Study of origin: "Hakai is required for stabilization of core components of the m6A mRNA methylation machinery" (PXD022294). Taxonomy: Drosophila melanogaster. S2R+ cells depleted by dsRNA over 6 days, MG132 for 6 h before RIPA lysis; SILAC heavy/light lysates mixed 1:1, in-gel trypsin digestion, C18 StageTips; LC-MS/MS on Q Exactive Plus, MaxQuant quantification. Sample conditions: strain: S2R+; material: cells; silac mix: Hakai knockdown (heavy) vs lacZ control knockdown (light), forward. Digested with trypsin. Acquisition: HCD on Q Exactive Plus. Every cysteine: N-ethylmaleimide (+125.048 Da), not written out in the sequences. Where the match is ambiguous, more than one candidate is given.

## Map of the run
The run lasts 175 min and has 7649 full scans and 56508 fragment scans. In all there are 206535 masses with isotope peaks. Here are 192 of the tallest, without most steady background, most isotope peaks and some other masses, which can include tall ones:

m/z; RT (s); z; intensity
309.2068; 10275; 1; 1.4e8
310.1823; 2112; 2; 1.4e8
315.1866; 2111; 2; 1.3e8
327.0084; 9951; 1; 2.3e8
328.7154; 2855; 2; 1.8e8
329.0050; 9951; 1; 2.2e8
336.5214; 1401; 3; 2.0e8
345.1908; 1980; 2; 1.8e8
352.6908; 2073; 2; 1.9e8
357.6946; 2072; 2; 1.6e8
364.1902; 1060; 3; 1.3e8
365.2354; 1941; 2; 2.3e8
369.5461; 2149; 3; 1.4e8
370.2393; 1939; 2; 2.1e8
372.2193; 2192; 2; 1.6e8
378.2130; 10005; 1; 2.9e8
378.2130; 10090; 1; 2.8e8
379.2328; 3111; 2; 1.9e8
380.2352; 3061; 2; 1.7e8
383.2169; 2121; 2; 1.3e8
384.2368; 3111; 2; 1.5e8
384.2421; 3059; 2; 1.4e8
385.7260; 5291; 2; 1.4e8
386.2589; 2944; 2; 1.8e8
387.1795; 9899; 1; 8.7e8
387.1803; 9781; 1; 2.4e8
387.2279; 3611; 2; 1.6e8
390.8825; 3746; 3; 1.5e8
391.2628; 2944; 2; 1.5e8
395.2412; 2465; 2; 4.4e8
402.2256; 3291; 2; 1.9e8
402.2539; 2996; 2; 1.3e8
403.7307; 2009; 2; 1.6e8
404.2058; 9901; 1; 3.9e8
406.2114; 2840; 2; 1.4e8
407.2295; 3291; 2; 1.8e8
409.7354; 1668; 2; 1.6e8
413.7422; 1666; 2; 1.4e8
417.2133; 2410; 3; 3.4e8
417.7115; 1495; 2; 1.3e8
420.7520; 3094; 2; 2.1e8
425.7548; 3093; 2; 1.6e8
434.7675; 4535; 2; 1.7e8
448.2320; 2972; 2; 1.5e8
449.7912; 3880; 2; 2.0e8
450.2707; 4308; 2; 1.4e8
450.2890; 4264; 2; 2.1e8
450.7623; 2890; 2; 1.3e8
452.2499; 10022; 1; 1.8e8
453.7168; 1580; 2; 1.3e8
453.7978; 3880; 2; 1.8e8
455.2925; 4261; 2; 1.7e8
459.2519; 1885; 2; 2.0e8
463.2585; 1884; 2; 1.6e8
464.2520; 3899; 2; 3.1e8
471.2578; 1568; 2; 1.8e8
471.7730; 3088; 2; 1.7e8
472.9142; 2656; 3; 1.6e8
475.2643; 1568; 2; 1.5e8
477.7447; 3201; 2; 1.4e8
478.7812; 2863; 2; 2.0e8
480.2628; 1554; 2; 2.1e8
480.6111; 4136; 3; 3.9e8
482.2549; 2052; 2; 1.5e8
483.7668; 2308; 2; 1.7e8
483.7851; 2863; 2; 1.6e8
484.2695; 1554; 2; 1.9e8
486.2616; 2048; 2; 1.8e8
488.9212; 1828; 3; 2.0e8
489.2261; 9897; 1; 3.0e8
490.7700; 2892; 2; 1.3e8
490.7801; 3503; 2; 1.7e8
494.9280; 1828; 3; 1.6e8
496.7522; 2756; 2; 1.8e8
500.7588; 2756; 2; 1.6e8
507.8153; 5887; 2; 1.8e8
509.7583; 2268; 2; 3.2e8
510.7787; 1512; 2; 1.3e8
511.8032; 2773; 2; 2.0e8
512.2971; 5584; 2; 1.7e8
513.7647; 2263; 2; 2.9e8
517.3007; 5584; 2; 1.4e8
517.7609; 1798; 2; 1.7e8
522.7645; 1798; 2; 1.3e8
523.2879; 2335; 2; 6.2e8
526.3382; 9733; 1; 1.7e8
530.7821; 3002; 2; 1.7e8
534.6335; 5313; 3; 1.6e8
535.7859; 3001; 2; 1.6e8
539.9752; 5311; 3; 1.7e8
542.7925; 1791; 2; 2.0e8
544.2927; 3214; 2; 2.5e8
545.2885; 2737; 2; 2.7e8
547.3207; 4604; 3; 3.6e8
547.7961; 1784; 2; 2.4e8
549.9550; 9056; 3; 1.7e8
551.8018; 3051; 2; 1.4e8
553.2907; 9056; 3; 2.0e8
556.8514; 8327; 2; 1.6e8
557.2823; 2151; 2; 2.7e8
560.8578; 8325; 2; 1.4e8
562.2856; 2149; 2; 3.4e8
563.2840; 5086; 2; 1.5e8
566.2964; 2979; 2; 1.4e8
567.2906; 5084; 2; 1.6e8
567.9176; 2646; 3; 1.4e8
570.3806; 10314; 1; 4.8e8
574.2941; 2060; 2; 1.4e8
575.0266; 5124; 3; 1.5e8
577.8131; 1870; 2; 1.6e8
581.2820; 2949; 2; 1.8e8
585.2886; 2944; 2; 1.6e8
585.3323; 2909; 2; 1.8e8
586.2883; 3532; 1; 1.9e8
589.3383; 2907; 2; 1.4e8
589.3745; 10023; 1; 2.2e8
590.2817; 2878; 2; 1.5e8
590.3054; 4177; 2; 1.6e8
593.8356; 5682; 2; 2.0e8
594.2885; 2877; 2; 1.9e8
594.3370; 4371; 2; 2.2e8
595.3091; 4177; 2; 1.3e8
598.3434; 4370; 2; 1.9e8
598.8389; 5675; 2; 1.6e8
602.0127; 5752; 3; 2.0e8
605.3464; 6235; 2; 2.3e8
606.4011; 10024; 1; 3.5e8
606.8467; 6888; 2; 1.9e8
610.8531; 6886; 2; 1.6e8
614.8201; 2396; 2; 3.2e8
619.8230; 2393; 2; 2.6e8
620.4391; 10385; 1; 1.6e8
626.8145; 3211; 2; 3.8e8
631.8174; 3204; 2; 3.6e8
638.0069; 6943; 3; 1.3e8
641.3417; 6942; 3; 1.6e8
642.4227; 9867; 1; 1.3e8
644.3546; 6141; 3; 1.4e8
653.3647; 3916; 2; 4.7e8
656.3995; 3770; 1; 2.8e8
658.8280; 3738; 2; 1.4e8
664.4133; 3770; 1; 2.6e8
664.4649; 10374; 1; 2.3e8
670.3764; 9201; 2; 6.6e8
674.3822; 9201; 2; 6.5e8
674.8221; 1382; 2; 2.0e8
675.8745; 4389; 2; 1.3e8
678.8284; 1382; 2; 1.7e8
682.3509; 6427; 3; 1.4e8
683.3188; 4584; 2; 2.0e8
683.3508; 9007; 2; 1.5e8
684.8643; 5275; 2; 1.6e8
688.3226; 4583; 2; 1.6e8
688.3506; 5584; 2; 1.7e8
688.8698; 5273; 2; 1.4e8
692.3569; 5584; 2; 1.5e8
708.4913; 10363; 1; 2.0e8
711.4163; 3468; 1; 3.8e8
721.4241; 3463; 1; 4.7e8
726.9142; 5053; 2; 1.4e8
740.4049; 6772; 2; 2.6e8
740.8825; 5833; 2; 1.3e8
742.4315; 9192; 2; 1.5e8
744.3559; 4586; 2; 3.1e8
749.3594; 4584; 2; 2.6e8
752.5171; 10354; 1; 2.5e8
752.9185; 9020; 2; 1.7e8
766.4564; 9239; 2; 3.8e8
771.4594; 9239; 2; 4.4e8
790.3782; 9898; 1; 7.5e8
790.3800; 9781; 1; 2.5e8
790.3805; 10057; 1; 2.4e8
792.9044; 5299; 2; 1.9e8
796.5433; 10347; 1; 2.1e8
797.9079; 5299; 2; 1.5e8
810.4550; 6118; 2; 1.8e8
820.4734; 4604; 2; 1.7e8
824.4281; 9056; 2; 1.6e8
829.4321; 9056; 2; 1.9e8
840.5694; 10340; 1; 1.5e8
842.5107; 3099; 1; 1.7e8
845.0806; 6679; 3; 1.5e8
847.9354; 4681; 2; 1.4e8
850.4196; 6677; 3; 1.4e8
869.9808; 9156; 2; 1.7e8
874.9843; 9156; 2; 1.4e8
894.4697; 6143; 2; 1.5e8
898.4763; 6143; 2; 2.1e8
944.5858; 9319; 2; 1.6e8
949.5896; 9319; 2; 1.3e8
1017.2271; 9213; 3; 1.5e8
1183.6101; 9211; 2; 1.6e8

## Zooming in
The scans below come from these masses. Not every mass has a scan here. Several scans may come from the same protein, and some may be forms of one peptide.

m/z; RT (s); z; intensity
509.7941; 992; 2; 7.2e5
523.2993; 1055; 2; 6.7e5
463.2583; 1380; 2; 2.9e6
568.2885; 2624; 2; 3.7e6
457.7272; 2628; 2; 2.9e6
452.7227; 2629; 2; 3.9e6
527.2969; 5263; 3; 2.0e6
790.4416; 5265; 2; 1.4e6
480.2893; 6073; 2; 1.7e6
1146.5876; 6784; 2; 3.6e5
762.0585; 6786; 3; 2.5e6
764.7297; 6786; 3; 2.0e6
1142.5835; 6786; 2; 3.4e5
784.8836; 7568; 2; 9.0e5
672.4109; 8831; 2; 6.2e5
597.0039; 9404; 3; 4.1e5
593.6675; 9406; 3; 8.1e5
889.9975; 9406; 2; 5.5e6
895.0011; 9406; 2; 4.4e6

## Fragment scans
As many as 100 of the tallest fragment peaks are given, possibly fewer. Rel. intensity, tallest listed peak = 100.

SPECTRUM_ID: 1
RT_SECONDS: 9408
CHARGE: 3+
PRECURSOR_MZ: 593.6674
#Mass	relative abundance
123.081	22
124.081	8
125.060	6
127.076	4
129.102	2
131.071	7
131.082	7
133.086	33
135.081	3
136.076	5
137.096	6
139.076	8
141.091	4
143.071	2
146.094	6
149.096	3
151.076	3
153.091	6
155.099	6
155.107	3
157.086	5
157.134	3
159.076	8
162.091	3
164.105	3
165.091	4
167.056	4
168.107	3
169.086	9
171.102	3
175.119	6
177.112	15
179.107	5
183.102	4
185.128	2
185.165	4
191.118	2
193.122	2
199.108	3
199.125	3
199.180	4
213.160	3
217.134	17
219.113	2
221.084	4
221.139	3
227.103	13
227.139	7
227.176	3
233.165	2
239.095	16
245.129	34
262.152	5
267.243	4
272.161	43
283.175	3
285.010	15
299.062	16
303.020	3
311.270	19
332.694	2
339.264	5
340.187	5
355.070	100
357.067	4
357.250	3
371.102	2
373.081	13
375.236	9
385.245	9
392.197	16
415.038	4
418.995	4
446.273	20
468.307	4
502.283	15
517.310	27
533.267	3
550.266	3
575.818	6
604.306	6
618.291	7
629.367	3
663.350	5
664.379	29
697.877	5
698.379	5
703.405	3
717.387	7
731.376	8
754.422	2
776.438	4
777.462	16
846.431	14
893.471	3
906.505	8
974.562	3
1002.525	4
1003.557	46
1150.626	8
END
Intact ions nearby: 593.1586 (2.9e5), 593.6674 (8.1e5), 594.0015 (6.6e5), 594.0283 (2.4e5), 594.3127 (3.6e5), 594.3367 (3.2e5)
Sequences that fit: {"SAIIPFFPELFAALSR": "very strong, 99%"}
Protein: Protein VAC14 homolog (CG5608, Q8T989)
Annotation:
- a2, 131.08
- b2, 159.08
- y1, 175.12
- y2, 262.15
- b3, 272.16
- y6++, 332.69
- internal PEL, 340.19
- a4, 357.25
- y3, 375.24
- b4, 385.25
- internal PFF, 392.20
- y4, 446.27
- y9++, 502.28
- y5, 517.31
- y10++, 575.82
- internal PFFPE, 618.29
- b6, 629.37
- y6, 664.38
- y12++, 697.88
- y12++ iso1, 698.38
- internal PFFPEL, 731.38
- y13++, 754.42
- b7, 776.44
- y7, 777.46
- y8, 906.51
- b9, 1002.53
- y9, 1003.56
- y10, 1150.63

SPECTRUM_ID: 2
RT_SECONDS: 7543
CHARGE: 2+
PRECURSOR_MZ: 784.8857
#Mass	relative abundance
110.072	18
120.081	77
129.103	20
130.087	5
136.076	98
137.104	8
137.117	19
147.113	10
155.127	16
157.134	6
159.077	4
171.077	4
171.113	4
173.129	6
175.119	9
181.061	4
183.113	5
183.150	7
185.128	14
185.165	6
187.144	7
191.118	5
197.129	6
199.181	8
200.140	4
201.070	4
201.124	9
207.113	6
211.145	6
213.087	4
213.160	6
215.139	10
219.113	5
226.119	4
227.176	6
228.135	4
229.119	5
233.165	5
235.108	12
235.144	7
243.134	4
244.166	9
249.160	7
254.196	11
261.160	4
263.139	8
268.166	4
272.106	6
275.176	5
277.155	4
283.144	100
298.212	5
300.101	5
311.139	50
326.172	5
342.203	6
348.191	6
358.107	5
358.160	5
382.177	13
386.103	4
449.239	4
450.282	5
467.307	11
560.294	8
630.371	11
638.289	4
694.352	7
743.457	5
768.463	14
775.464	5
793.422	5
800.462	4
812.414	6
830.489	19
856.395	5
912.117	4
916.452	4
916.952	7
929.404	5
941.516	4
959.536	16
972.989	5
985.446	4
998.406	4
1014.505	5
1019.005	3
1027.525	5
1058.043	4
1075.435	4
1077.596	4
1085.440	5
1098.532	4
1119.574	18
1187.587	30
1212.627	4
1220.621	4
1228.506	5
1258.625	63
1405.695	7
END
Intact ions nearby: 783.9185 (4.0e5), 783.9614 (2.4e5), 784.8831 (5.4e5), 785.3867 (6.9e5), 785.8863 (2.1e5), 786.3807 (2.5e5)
Sequences that fit: {"YFACESLYNVVK[Label:13C(6)15N(2)]": "very strong, 99%"}
Protein: Protein VAC14 homolog (CG5608, Q8T989)
Annotation:
- F immonium, 120.08
- Y immonium, 136.08
- y1-H2O, 137.12
- y1, 155.13
- internal SL-CO, 173.13
- internal SL-H2O, 183.11
- internal FA-CO, 191.12
- internal SL, 201.12
- internal FA, 219.11
- internal LY-CO, 249.16
- y2, 254.20
- internal AC-CO, 272.11
- internal LY, 277.16
- a2, 283.14
- internal AC, 300.10
- b2, 311.14
- internal CE, 358.11
- b3, 382.18
- y4-NH3, 450.28
- y4, 467.31
- y5, 630.37
- y11-H2O++, 694.35
- y6, 743.46
- y7, 830.49
- y8-H2O, 941.52
- y8, 959.54
- y9, 1187.59
- y10, 1258.63
- y11, 1405.70

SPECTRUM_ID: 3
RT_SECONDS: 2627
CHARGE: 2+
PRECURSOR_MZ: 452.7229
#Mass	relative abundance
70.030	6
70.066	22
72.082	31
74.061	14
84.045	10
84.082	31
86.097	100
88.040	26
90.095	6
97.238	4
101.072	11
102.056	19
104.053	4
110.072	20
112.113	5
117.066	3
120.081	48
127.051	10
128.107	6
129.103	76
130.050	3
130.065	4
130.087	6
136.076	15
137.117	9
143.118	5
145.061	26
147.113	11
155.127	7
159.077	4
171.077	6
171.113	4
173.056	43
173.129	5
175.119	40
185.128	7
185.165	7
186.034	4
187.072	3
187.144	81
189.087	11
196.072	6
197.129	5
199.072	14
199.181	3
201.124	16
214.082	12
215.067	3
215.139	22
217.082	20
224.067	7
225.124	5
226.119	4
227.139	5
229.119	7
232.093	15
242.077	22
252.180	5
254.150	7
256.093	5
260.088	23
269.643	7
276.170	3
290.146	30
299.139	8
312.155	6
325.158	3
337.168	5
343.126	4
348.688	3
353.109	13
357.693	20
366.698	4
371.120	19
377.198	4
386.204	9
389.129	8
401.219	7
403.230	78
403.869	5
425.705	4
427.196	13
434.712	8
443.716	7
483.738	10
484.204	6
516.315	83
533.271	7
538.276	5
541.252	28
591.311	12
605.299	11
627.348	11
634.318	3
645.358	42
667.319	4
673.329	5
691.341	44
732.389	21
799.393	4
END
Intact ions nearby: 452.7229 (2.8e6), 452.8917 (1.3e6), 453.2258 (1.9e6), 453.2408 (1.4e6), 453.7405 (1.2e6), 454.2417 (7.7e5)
Sequences that fit: {"DGSELLDR": "very strong, 99%"}
Protein: Protein VAC14 homolog (CG5608, Q8T989)
Annotation:
- E-H2O immonium, 84.05
- L/I immonium, 86.10
- a1, 88.04
- E immonium, 102.06
- a2, 145.06
- b2, 173.06
- y1, 175.12
- internal SE-CO, 189.09
- internal SE-H2O, 199.07
- internal LD-CO, 201.12
- internal SE, 217.08
- internal LD, 229.12
- a3, 232.09
- b3-H2O, 242.08
- b3, 260.09
- y2, 290.15
- y6-H2O++, 357.69
- y6++, 366.70
- b4-H2O, 371.12
- y3-NH3, 386.20
- b4, 389.13
- y3, 403.23
- p-H2O++, 443.72
- b5-H2O, 484.20
- y4, 516.32
- y5-H2O, 627.35
- y5, 645.36
- y6, 732.39

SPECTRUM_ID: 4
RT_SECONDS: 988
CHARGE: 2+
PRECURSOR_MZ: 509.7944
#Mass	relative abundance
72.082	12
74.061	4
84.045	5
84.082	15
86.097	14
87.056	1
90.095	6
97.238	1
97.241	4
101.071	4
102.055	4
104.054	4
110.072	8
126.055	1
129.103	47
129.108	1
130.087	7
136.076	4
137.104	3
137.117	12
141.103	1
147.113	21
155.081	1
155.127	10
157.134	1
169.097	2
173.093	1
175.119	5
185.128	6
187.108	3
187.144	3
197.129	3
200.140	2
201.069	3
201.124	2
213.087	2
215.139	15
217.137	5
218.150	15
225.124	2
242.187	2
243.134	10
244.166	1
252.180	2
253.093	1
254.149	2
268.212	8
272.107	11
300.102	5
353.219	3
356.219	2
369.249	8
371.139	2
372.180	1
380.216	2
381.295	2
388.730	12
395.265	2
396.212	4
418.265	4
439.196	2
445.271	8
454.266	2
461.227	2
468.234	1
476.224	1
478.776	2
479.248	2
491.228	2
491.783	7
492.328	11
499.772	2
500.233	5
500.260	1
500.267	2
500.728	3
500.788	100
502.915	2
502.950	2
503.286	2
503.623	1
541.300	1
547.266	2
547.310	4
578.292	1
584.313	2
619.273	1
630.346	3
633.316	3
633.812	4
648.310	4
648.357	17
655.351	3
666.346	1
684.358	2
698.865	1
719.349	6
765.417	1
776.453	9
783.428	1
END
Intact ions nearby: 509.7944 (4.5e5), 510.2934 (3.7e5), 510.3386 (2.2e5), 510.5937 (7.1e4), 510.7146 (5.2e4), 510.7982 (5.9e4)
Sequences that fit: {"ELKTETVAK": "very strong, 99%"}
Protein: Protein VAC14 homolog (CG5608, Q8T989)
Annotation:
- V immonium, 72.08
- T immonium, 74.06
- E-H2O immonium, 84.05
- K-NH3 immonium, 84.08
- L/I immonium, 86.10
- a1, 102.06
- y1-H2O, 129.10
- y1-NH3, 130.09
- y1, 147.11
- y2-H2O, 200.14
- y2-NH3, 201.12
- a2, 215.14
- y2, 218.15
- b2-H2O, 225.12
- internal LK, 242.19
- b2, 243.13
- b3-H2O, 353.22
- y7-NH3++, 380.22
- y7++, 388.73
- y4, 418.27
- y8++, 445.27
- b4-H2O, 454.27
- p-H2O++, 500.79
- y5, 547.31
- y6-H2O, 630.35
- y6, 648.36
- b6-H2O, 684.36
- y7, 776.45
- b7-H2O, 783.43

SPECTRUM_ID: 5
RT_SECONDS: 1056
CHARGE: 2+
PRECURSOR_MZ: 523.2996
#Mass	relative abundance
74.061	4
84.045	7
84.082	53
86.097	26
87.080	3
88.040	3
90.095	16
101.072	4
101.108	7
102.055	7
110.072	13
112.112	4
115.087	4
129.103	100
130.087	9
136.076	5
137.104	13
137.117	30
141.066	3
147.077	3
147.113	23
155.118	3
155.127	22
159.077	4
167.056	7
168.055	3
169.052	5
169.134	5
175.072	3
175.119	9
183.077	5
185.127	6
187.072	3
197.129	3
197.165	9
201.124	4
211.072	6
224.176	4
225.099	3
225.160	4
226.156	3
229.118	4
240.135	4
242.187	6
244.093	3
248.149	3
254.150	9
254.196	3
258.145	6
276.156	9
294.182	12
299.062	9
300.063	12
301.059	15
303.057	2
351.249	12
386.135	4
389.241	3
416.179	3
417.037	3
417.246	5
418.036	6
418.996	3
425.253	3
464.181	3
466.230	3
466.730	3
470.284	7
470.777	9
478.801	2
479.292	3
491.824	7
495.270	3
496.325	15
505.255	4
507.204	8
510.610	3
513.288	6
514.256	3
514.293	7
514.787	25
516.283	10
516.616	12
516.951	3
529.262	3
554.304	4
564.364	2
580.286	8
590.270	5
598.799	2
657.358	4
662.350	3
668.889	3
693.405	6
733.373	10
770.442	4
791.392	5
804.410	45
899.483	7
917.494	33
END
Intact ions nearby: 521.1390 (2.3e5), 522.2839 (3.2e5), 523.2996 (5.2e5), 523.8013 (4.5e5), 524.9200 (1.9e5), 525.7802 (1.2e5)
Sequences that fit: {"KLASQEIEK": "very strong, 99%"}
Protein: Protein VAC14 homolog (CG5608, Q8T989)
Annotation:
- E-H2O immonium, 84.05
- K-NH3 immonium, 84.08
- L/I immonium, 86.10
- Q immonium, 101.07
- a1, 101.11
- E immonium, 102.06
- y1-H2O, 129.10
- y1-NH3, 130.09
- y1, 147.11
- b2-H2O, 224.18
- b2-NH3, 225.16
- b2, 242.19
- y2-H2O, 258.15
- y2, 276.16
- y3, 389.24
- internal ASQE, 416.18
- p-H2O++, 514.29
- p-NH3++, 514.79
- b6, 657.36
- y6, 733.37
- b7, 770.44
- y7, 804.41
- b8, 899.48
- y8, 917.49

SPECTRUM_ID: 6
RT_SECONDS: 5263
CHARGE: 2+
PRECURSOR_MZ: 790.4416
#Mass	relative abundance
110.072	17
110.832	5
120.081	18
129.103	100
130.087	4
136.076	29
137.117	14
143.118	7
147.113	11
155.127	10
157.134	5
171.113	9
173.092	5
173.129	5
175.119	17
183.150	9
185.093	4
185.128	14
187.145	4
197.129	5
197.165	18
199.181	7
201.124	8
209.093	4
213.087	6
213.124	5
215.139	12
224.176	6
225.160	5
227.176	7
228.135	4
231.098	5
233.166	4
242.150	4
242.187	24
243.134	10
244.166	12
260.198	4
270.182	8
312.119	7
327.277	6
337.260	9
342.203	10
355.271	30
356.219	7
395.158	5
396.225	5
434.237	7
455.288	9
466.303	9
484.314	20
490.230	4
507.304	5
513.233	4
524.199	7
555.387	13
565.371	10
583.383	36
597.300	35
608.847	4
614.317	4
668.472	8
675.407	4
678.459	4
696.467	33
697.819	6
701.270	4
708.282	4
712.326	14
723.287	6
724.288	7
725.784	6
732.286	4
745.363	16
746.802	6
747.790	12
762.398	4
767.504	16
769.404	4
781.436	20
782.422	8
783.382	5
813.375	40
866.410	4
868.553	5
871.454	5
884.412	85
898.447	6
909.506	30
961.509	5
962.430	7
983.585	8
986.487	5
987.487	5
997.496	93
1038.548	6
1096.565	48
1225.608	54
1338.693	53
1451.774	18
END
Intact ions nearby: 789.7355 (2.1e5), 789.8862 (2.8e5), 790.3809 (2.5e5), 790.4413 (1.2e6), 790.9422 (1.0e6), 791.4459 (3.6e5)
Sequences that fit: {"KLIEVLATDYATSR": "very strong, 99%"}
Protein: Protein VAC14 homolog (CG5608, Q8T989)
Annotation:
- Y immonium, 136.08
- internal LA-CO, 157.13
- internal AT, 173.09
- y1, 175.12
- internal LA, 185.13
- internal LI-CO, 199.18
- internal IE-CO, 215.14
- b2-H2O, 224.18
- b2-NH3, 225.16
- internal LI, 227.18
- b2, 242.19
- internal IE, 243.13
- a3, 327.28
- b3-H2O, 337.26
- internal IEV, 342.20
- b3, 355.27
- internal LIE, 356.22
- y4, 434.24
- internal LIEV, 455.29
- b4-H2O, 466.30
- b4, 484.31
- a5, 555.39
- b5-H2O, 565.37
- b5, 583.38
- y5, 597.30
- a6, 668.47
- b6-H2O, 678.46
- b6, 696.47
- y6, 712.33
- b7, 767.50
- p-H2O++, 781.44
- y7, 813.38
- y8-H2O, 866.41
- b8, 868.55
- y8, 884.41
- b9, 983.59
- y9, 997.50
- y10, 1096.57
- y11, 1225.61
- y12, 1338.69
- y13, 1451.77

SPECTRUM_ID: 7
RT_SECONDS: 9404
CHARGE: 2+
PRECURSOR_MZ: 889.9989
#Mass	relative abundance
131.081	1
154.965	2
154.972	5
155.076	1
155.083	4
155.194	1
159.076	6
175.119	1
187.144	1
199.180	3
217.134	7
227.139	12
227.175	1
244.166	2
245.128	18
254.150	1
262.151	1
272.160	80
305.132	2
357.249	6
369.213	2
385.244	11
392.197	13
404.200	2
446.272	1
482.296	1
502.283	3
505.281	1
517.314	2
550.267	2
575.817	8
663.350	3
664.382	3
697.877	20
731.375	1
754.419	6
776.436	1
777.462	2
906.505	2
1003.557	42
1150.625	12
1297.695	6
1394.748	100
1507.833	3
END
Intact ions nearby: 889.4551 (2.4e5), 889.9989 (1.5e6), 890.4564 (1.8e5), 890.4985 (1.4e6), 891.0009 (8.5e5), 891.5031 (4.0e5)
Same neutral mass as scan 1, at another charge and at about the same time. Shared peaks include scan 1's y7, y8, y9, y9++, y10, y10++, y12++ and y13++.
Sequences that fit: {"SAIIPFFPELFAALSR": "very strong, 99%"}
Protein: Protein VAC14 homolog (CG5608, Q8T989)
Annotation:
- a2, 131.08
- b2, 159.08
- y1, 175.12
- internal II-CO, 199.18
- internal PF-CO, 217.13
- internal II, 227.18
- a3, 244.17
- internal PF, 245.13
- b3-H2O, 254.15
- y2, 262.15
- b3, 272.16
- a4, 357.25
- b4, 385.24
- internal PFF, 392.20
- y4, 446.27
- b5, 482.30
- y9++, 502.28
- internal IPFF, 505.28
- y5, 517.31
- y10++, 575.82
- y6, 664.38
- y12++, 697.88
- internal PFFPEL, 731.38
- y13++, 754.42
- b7, 776.44
- y7, 777.46
- y8, 906.51
- y9, 1003.56
- y10, 1150.63
- y11, 1297.70
- y12, 1394.75
- y13, 1507.83

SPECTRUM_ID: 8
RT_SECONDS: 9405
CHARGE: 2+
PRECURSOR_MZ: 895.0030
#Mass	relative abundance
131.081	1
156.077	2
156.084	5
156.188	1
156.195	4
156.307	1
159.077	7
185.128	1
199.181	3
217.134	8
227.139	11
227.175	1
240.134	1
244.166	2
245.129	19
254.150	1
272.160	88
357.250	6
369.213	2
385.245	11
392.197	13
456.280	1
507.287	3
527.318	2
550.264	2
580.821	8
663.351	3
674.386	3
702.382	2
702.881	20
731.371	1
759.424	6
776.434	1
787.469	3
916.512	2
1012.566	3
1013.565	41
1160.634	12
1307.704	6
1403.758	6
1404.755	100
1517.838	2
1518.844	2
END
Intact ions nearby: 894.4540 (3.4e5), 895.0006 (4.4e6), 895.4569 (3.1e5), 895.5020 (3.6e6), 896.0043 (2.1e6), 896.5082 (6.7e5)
Relative to scan 7, the neutral mass is about 10.01 Da heavier. The peaks in common include that scan's b2, b3, b4 and b7. Moved by the same mass: that scan's y1 to 185.13, y4 to 456.28, y5 to 527.32, y6 to 674.39, y7 to 787.47.
Sequences that fit: {"SAIIPFFPELFAALSR[Label:13C(6)15N(4)]": "very strong, 99%"}
Protein: Protein VAC14 homolog (CG5608, Q8T989)
Annotation:
- a2, 131.08
- b2, 159.08
- y1, 185.13
- internal II-CO, 199.18
- internal PF-CO, 217.13
- internal II, 227.18
- a3, 244.17
- internal PF, 245.13
- b3-H2O, 254.15
- b3, 272.16
- a4, 357.25
- b4, 385.25
- internal PFF, 392.20
- y4, 456.28
- y9++, 507.29
- y5, 527.32
- y10++, 580.82
- y6, 674.39
- y12++, 702.88
- y13++, 759.42
- b7, 776.43
- y7, 787.47
- y8, 916.51
- y9, 1013.57
- y10, 1160.63
- y11, 1307.70
- b13, 1404.76
- b14, 1517.84
- b14 iso1, 1518.84

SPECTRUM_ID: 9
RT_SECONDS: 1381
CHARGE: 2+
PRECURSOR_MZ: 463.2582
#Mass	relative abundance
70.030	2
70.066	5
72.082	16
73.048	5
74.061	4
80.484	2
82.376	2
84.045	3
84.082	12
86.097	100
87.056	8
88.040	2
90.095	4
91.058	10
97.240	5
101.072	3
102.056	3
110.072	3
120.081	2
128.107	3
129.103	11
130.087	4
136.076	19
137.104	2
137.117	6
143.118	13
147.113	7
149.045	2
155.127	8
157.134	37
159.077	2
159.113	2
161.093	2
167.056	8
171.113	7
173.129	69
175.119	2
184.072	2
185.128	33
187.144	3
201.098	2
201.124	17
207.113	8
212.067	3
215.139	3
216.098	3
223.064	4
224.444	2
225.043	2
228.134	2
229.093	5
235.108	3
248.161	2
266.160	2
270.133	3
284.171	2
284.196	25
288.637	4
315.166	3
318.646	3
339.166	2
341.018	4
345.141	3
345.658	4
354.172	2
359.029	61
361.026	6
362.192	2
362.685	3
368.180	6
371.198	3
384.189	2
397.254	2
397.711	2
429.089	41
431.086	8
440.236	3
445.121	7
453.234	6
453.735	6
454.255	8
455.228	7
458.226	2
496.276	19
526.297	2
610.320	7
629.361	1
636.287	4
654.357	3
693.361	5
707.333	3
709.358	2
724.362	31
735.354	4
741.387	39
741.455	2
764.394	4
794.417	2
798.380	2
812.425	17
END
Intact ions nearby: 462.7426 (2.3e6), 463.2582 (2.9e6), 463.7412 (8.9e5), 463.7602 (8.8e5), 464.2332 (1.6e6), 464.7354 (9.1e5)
Sequences that fit: {"LASQEIEK[Label:13C(6)15N(2)]": "very strong, 99%"}
Protein: Protein VAC14 homolog (CG5608, Q8T989)
Annotation:
- E-H2O immonium, 84.05
- L/I immonium, 86.10
- Q immonium, 101.07
- E immonium, 102.06
- y1-H2O, 137.12
- y1, 155.13
- a2, 157.13
- b2, 185.13
- y2-H2O, 266.16
- y2, 284.17
- internal SQE, 345.14
- y6-H2O++, 362.19
- y6-NH3++, 362.69
- y6++, 371.20
- y3, 397.25
- y7-H2O++, 397.71
- p-H2O++, 454.26
- internal SQEI, 458.23
- y4, 526.30
- y5, 654.36
- y6-NH3, 724.36
- y6, 741.39
- y7-H2O, 794.42
- y7, 812.43

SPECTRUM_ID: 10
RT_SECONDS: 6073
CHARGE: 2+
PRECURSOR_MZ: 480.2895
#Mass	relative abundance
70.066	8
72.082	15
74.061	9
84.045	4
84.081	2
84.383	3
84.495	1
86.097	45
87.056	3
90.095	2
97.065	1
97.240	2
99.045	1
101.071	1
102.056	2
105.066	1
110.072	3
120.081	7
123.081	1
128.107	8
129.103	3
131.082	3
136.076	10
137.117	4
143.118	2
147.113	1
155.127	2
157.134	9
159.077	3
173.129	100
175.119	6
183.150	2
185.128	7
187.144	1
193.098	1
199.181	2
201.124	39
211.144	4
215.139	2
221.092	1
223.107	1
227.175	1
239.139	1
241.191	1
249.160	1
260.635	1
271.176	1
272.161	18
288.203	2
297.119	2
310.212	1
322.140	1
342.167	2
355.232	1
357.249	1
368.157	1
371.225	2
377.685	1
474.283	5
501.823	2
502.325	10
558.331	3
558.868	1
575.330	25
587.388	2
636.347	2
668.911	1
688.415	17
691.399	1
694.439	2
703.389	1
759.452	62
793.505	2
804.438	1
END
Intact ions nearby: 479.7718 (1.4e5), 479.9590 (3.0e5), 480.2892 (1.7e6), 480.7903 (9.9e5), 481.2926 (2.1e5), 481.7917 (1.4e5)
Sequences that fit: {"SIAITWIR": "very strong, 99%"}
Protein: Protein VAC14 homolog (CG5608, Q8T989)
Annotation:
- T immonium, 74.06
- L/I immonium, 86.10
- internal IA-CO, 157.13
- a2, 173.13
- y1, 175.12
- internal IA, 185.13
- internal IT-CO, 187.14
- b2, 201.12
- internal IT, 215.14
- y2-NH3, 271.18
- b3, 272.16
- y2, 288.20
- y6-H2O++, 371.23
- y3, 474.28
- y4, 575.33
- y5, 688.42
- y6, 759.45

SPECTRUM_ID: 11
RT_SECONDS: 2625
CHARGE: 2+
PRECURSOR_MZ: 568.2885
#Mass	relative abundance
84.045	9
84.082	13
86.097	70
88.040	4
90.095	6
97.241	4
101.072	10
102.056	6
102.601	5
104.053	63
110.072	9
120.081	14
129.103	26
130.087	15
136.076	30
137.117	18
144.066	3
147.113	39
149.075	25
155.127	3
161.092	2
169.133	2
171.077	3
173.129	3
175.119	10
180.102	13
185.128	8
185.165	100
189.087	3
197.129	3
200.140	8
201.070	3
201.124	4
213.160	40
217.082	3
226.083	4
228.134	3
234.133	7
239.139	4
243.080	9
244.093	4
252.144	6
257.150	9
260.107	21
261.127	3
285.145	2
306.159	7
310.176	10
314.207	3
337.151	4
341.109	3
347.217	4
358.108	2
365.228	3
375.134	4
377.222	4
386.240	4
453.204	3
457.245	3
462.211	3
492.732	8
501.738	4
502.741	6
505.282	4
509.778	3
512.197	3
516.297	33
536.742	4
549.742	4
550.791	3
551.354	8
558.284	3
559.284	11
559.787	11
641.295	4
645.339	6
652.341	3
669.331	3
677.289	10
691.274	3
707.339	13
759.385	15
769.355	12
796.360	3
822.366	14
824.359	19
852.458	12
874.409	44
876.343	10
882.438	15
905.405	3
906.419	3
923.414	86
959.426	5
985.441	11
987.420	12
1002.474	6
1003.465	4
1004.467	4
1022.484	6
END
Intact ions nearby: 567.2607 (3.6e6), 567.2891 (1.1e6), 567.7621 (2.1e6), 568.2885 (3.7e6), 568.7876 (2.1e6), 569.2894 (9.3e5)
Sequences that fit: {"LVTDSDQMVK": "very strong, 99%"}
Protein: Protein VAC14 homolog (CG5608, Q8T989)
Annotation:
- Q-NH3 immonium, 84.05
- K-NH3 immonium, 84.08
- L/I immonium, 86.10
- D immonium, 88.04
- Q immonium, 101.07
- M immonium, 104.05
- y1-H2O, 129.10
- y1-NH3, 130.09
- y1, 147.11
- internal VT-CO, 173.13
- a2, 185.17
- internal TD-CO, 189.09
- internal VT, 201.12
- b2, 213.16
- internal TD, 217.08
- internal DQ, 244.09
- b3, 314.21
- y3, 377.22
- y8-H2O++, 453.20
- y8++, 462.21
- y9-H2O++, 502.74
- y4, 505.28
- p-H2O++, 559.28
- p-H2O++ iso1, 559.79
- y6, 707.34
- y7, 822.37
- y8-H2O, 905.41
- y8, 923.41
- y9-H2O, 1004.47
- y9, 1022.48
Further peaks fit a co-eluting peptide: MQDNEPLMR, charge 2, m/z 567.26; its peaks: y1 175.12, b2 260.11, y2 306.16, b3 375.13, y4 516.30, y5 645.34, y6 759.39, y7 874.41, y8 1002.47

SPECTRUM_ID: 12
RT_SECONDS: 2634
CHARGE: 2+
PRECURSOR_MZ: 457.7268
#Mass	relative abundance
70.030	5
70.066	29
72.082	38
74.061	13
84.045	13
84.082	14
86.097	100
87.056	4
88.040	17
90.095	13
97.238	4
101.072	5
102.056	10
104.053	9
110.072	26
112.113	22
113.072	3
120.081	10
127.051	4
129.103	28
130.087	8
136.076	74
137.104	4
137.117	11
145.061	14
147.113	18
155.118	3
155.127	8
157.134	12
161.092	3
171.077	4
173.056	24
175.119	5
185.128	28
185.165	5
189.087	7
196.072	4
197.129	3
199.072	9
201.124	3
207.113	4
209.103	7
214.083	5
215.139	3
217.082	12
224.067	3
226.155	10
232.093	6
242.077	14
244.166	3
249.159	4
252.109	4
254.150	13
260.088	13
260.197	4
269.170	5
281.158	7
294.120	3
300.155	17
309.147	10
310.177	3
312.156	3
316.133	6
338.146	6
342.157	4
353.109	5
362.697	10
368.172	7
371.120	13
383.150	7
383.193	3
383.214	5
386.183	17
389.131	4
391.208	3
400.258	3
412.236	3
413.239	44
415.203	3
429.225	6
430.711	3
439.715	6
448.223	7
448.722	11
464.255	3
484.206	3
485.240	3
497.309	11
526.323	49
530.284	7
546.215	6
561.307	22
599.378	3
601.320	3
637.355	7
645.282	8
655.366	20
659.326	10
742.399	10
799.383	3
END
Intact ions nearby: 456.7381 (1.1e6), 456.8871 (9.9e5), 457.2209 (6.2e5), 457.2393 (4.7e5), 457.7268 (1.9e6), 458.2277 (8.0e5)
Compared with scan 3, this peptide measures about 10.01 Da heavier. The peaks in common include that scan's b2, b3 and b4. Moved by the same mass: scan 3's y1 to 185.13, y2 to 300.16, y3 to 413.24, y4 to 526.32, y5 to 655.37.
Sequences that fit: {"DGSELLDR[Label:13C(6)15N(4)]": "very strong, 99%"}
Protein: Protein VAC14 homolog (CG5608, Q8T989)
Annotation:
- E-H2O immonium, 84.05
- L/I immonium, 86.10
- a1, 88.04
- E immonium, 102.06
- a2, 145.06
- b2, 173.06
- y1, 185.13
- a3, 232.09
- b3-H2O, 242.08
- b3, 260.09
- y2, 300.16
- y6-H2O++, 362.70
- b4-H2O, 371.12
- b4, 389.13
- y7-H2O++, 391.21
- y3, 413.24
- p-H2O++, 448.72
- b5-H2O, 484.21
- y4, 526.32
- y5-H2O, 637.36
- y5, 655.37
- y6, 742.40

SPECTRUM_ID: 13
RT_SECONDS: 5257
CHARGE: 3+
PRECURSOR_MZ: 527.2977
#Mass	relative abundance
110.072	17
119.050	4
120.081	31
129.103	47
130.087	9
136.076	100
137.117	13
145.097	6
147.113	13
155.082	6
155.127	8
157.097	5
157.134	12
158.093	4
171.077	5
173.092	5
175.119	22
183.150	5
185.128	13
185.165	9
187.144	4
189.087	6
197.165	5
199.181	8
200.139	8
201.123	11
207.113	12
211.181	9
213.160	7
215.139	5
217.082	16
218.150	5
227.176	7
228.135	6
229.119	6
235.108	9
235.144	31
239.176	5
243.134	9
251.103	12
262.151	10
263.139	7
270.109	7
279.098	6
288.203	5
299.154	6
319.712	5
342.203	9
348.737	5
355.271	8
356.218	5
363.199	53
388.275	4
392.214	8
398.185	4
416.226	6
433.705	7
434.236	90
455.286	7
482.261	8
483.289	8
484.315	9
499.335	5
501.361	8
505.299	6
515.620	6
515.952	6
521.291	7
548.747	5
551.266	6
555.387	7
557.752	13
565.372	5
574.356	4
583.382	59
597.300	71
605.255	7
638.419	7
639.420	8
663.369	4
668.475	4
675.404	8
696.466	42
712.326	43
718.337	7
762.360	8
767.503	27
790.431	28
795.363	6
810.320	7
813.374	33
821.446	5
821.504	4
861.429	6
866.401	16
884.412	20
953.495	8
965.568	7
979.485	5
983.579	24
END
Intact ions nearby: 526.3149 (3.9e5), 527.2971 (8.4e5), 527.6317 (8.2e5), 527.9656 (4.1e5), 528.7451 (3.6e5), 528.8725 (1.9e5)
The same neutral mass as scan 6, in a different charge state and at about the same time. Recurring here: scan 6's b7, b9, y1, y4, y5, y6, y7 and y8.
Sequences that fit: {"KLIEVLATDYATSR": "very strong, 99%"}
Protein: Protein VAC14 homolog (CG5608, Q8T989)
Annotation:
- Y immonium, 136.08
- internal AT-CO, 145.10
- internal AT-H2O, 155.08
- internal LA-CO, 157.13
- y1-NH3, 158.09
- internal TS-H2O, 171.08
- internal AT, 173.09
- y1, 175.12
- internal LA, 185.13
- internal VL-CO, 185.17
- internal TS, 189.09
- internal LI-CO, 199.18
- internal EV-CO, 201.12
- internal YA-CO, 207.11
- internal VL, 213.16
- internal IE-CO, 215.14
- internal TD, 217.08
- internal LI, 227.18
- internal EV, 229.12
- internal YA, 235.11
- internal IE, 243.13
- internal DY-CO, 251.10
- y2, 262.15
- internal DY, 279.10
- y5++, 299.15
- internal IEV, 342.20
- b6++, 348.74
- b3, 355.27
- internal LIE, 356.22
- y3, 363.20
- y7-H2O++, 398.19
- y4-H2O, 416.23
- y8-H2O++, 433.71
- y4, 434.24
- internal LIEV, 455.29
- b9-H2O++, 483.29
- b4, 484.32
- p-H2O+++, 521.29
- a5, 555.39
- b5-H2O, 565.37
- b5, 583.38
- y5, 597.30
- a6, 668.48
- b6, 696.47
- y6, 712.33
- b7, 767.50
- y7-H2O, 795.36
- y7, 813.37
- y8-H2O, 866.40
- y8, 884.41
- b9-H2O, 965.57
- y9-H2O, 979.49
- b9, 983.58

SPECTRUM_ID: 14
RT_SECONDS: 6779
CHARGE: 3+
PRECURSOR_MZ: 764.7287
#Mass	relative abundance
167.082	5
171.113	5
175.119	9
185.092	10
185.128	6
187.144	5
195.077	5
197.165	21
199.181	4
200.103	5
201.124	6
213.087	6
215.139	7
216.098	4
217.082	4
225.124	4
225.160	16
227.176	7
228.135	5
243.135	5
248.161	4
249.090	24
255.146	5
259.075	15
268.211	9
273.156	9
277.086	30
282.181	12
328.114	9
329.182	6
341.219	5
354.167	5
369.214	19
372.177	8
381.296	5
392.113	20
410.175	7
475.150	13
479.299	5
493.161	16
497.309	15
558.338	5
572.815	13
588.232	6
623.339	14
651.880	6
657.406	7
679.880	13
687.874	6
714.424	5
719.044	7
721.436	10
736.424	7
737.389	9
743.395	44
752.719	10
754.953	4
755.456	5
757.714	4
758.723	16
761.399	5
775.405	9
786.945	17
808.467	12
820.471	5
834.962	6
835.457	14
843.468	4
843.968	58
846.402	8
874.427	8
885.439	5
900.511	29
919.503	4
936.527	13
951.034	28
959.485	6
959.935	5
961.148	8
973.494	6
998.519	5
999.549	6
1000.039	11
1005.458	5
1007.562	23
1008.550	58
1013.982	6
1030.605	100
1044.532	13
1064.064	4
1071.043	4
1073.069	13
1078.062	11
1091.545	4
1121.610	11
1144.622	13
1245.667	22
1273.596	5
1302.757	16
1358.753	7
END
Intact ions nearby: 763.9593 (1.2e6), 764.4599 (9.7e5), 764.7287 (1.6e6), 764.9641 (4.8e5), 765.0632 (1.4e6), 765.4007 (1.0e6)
Sequences that fit: {"M[Oxidation]EDTINTLITHAQSPNELIK[Label:13C(6)15N(2)]": "very strong, 99%"}
Protein: Protein VAC14 homolog (CG5608, Q8T989)
Annotation:
- internal SP-H2O, 167.08
- internal SP, 185.09
- internal TI-CO, 187.14
- internal LI-CO, 199.18
- internal AQ, 200.10
- b2-CH4SO, 213.09
- internal TI, 215.14
- internal NT, 216.10
- internal DT, 217.08
- internal EL-H2O, 225.12
- internal LI, 227.18
- internal IN, 228.14
- internal EL, 243.14
- a2, 249.09
- b2-H2O, 259.08
- y2, 268.21
- b2, 277.09
- b3-CH4SO, 328.11
- internal TIN, 329.18
- y3, 381.30
- b3, 392.11
- b4-H2O, 475.15
- b4, 493.16
- y10++, 572.82
- b5-H2O, 588.23
- y11++, 623.34
- y12++, 679.88
- y6, 721.44
- y13++, 736.42
- p-CH4SO+++, 743.40
- p-H2O+++, 758.72
- y14++, 786.95
- y7, 808.47
- y15-H2O++, 834.96
- y15-NH3++, 835.46
- y15++, 843.97
- y16++, 900.51
- y8-NH3, 919.50
- y8, 936.53
- y17++, 951.03
- y18-H2O++, 999.55
- y18-NH3++, 1000.04
- y9, 1007.56
- y18++, 1008.55
- y19-H2O++, 1064.06
- y19++, 1073.07
- y10, 1144.62
- y11, 1245.67
- y12, 1358.75

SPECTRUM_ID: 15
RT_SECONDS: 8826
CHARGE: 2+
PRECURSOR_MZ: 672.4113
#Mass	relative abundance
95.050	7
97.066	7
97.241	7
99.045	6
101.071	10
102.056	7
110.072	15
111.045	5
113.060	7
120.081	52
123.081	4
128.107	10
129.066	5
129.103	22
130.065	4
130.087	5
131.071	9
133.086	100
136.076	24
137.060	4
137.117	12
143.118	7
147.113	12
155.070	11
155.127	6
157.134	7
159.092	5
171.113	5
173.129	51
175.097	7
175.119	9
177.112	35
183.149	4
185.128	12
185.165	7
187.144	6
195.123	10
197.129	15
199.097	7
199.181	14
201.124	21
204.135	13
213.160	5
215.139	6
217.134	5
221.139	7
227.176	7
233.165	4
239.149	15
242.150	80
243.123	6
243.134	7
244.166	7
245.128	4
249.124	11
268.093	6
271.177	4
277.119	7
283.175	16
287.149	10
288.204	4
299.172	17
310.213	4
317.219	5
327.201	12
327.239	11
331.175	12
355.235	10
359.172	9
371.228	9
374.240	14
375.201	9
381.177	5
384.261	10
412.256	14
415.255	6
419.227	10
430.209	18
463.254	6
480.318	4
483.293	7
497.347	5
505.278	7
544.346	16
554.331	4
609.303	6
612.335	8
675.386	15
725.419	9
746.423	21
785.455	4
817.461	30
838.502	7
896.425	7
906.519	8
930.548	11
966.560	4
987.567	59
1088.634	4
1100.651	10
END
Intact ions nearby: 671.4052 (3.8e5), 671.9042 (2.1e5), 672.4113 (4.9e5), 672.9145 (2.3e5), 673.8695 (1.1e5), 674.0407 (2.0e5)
Sequences that fit: {"GALIGLAAMGLGLGK picked at isotope +2": "strong, 90%"}
Protein: Protein VAC14 homolog (CG5608, Q8T989)
Annotation:
- a2, 101.07
- b2, 129.07
- y1-H2O, 129.10
- y1-NH3, 130.09
- y1, 147.11
- y2, 204.14
- b3, 242.15
- y3, 317.22
- a4, 327.24
- b4, 355.24
- y4, 374.24
- a5, 384.26
- b5, 412.26
- y6, 544.35
- y7, 675.39
- y8, 746.42
- y9, 817.46
- y10, 930.55
- y11, 987.57
- y12, 1100.65

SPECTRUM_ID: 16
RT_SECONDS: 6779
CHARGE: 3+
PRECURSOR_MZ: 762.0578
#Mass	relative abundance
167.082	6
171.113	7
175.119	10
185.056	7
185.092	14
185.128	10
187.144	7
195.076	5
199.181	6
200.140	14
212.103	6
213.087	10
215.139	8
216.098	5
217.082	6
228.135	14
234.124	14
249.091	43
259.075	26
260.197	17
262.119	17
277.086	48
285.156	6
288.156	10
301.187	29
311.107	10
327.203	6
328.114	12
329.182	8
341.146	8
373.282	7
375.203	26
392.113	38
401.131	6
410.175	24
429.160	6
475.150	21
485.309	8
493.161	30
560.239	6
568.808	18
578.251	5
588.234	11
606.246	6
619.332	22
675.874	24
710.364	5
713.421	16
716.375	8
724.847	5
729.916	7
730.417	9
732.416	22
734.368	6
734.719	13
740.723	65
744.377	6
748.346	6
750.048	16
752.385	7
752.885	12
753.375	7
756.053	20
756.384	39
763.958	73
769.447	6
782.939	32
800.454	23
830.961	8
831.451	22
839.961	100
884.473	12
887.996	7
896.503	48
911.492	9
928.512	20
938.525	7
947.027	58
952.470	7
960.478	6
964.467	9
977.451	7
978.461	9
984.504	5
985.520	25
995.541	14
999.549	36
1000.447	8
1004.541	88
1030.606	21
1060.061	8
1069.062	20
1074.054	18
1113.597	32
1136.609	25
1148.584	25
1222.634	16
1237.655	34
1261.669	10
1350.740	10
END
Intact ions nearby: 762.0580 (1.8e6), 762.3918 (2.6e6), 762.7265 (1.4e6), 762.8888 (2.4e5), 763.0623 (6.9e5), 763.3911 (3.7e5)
Relative to scan 14, this peptide measures about 8.01 Da lighter. Recurring here: scan 14's b2, b3 and b4. Shifted by that mass: scan 14's y2 to 260.20, y3 to 373.28, y6 to 713.42, y7 to 800.45, y8 to 928.51.
Sequences that fit: {"M[Oxidation]EDTINTLITHAQSPNELIK": "very strong, 99%"}
Protein: Protein VAC14 homolog (CG5608, Q8T989)
Annotation:
- internal SP-H2O, 167.08
- internal SP, 185.09
- y3++, 187.14
- internal IN-CO, 200.14
- internal PN, 212.10
- b2-CH4SO, 213.09
- internal TI, 215.14
- internal NT, 216.10
- internal DT, 217.08
- internal IN, 228.14
- a2, 249.09
- b2-H2O, 259.08
- y2, 260.20
- b2, 277.09
- b3-CH4SO, 328.11
- internal TIN, 329.18
- internal PNE, 341.15
- y3, 373.28
- b3, 392.11
- b4-CH4SO, 429.16
- b4-H2O, 475.15
- b4, 493.16
- y10++, 568.81
- a5, 578.25
- b5-H2O, 588.23
- b5, 606.25
- y11++, 619.33
- y12++, 675.87
- y6, 713.42
- y13++, 732.42
- p-CH4SO+++, 740.72
- p-H2O+++, 756.05
- p-NH3+++, 756.38
- y14++, 782.94
- y7, 800.45
- y15-H2O++, 830.96
- y15-NH3++, 831.45
- y15++, 839.96
- y16-NH3++, 888.00
- y16++, 896.50
- y8-NH3, 911.49
- y8, 928.51
- y17++, 947.03
- y18-H2O++, 995.54
- y9, 999.55
- y18++, 1004.54
- y19-H2O++, 1060.06
- y19++, 1069.06
- y10, 1136.61
- y11, 1237.66
- y12, 1350.74

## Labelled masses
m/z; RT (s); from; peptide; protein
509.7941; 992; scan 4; ELKTETVAK; Protein VAC14 homolog (Q8T989)
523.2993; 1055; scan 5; KLASQEIEK; Protein VAC14 homolog (Q8T989)
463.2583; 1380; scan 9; LASQEIEK[Label:13C(6)15N(2)]; Protein VAC14 homolog (Q8T989)
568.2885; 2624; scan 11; LVTDSDQMVK; Protein VAC14 homolog (Q8T989)
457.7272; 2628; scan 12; DGSELLDR[Label:13C(6)15N(4)]; Protein VAC14 homolog (Q8T989)
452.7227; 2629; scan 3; DGSELLDR; Protein VAC14 homolog (Q8T989)
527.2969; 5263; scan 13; KLIEVLATDYATSR; Protein VAC14 homolog (Q8T989)
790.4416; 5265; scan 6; KLIEVLATDYATSR; Protein VAC14 homolog (Q8T989)
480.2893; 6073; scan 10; SIAITWIR; Protein VAC14 homolog (Q8T989)
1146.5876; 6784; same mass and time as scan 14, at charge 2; M[Oxidation]EDTINTLITHAQSPNELIK[Label:13C(6)15N(2)]; Protein VAC14 homolog (Q8T989)
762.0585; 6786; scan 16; M[Oxidation]EDTINTLITHAQSPNELIK; Protein VAC14 homolog (Q8T989)
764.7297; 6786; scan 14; M[Oxidation]EDTINTLITHAQSPNELIK[Label:13C(6)15N(2)]; Protein VAC14 homolog (Q8T989)
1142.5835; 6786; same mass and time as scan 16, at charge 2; M[Oxidation]EDTINTLITHAQSPNELIK; Protein VAC14 homolog (Q8T989)
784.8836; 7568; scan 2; YFACESLYNVVK[Label:13C(6)15N(2)]; Protein VAC14 homolog (Q8T989)
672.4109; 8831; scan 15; GALIGLAAMGLGLGK picked at isotope +2; Protein VAC14 homolog (Q8T989)
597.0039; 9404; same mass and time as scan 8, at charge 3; SAIIPFFPELFAALSR[Label:13C(6)15N(4)]; Protein VAC14 homolog (Q8T989)
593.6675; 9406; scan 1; SAIIPFFPELFAALSR; Protein VAC14 homolog (Q8T989)
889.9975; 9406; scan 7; SAIIPFFPELFAALSR; Protein VAC14 homolog (Q8T989)
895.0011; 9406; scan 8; SAIIPFFPELFAALSR[Label:13C(6)15N(4)]; Protein VAC14 homolog (Q8T989)

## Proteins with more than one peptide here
- Scans 1, 2, 3, 4, 5, 6, 7, 8, 9, 10, 11, 12, 13, 14, 15 and 16: 11 peptides of Protein VAC14 homolog (CG5608, Q8T989). These scans cover residues 25-33, 49-62, 69-83, 109-120, 124-157, 255-282 and 336-344 of its 687 residues.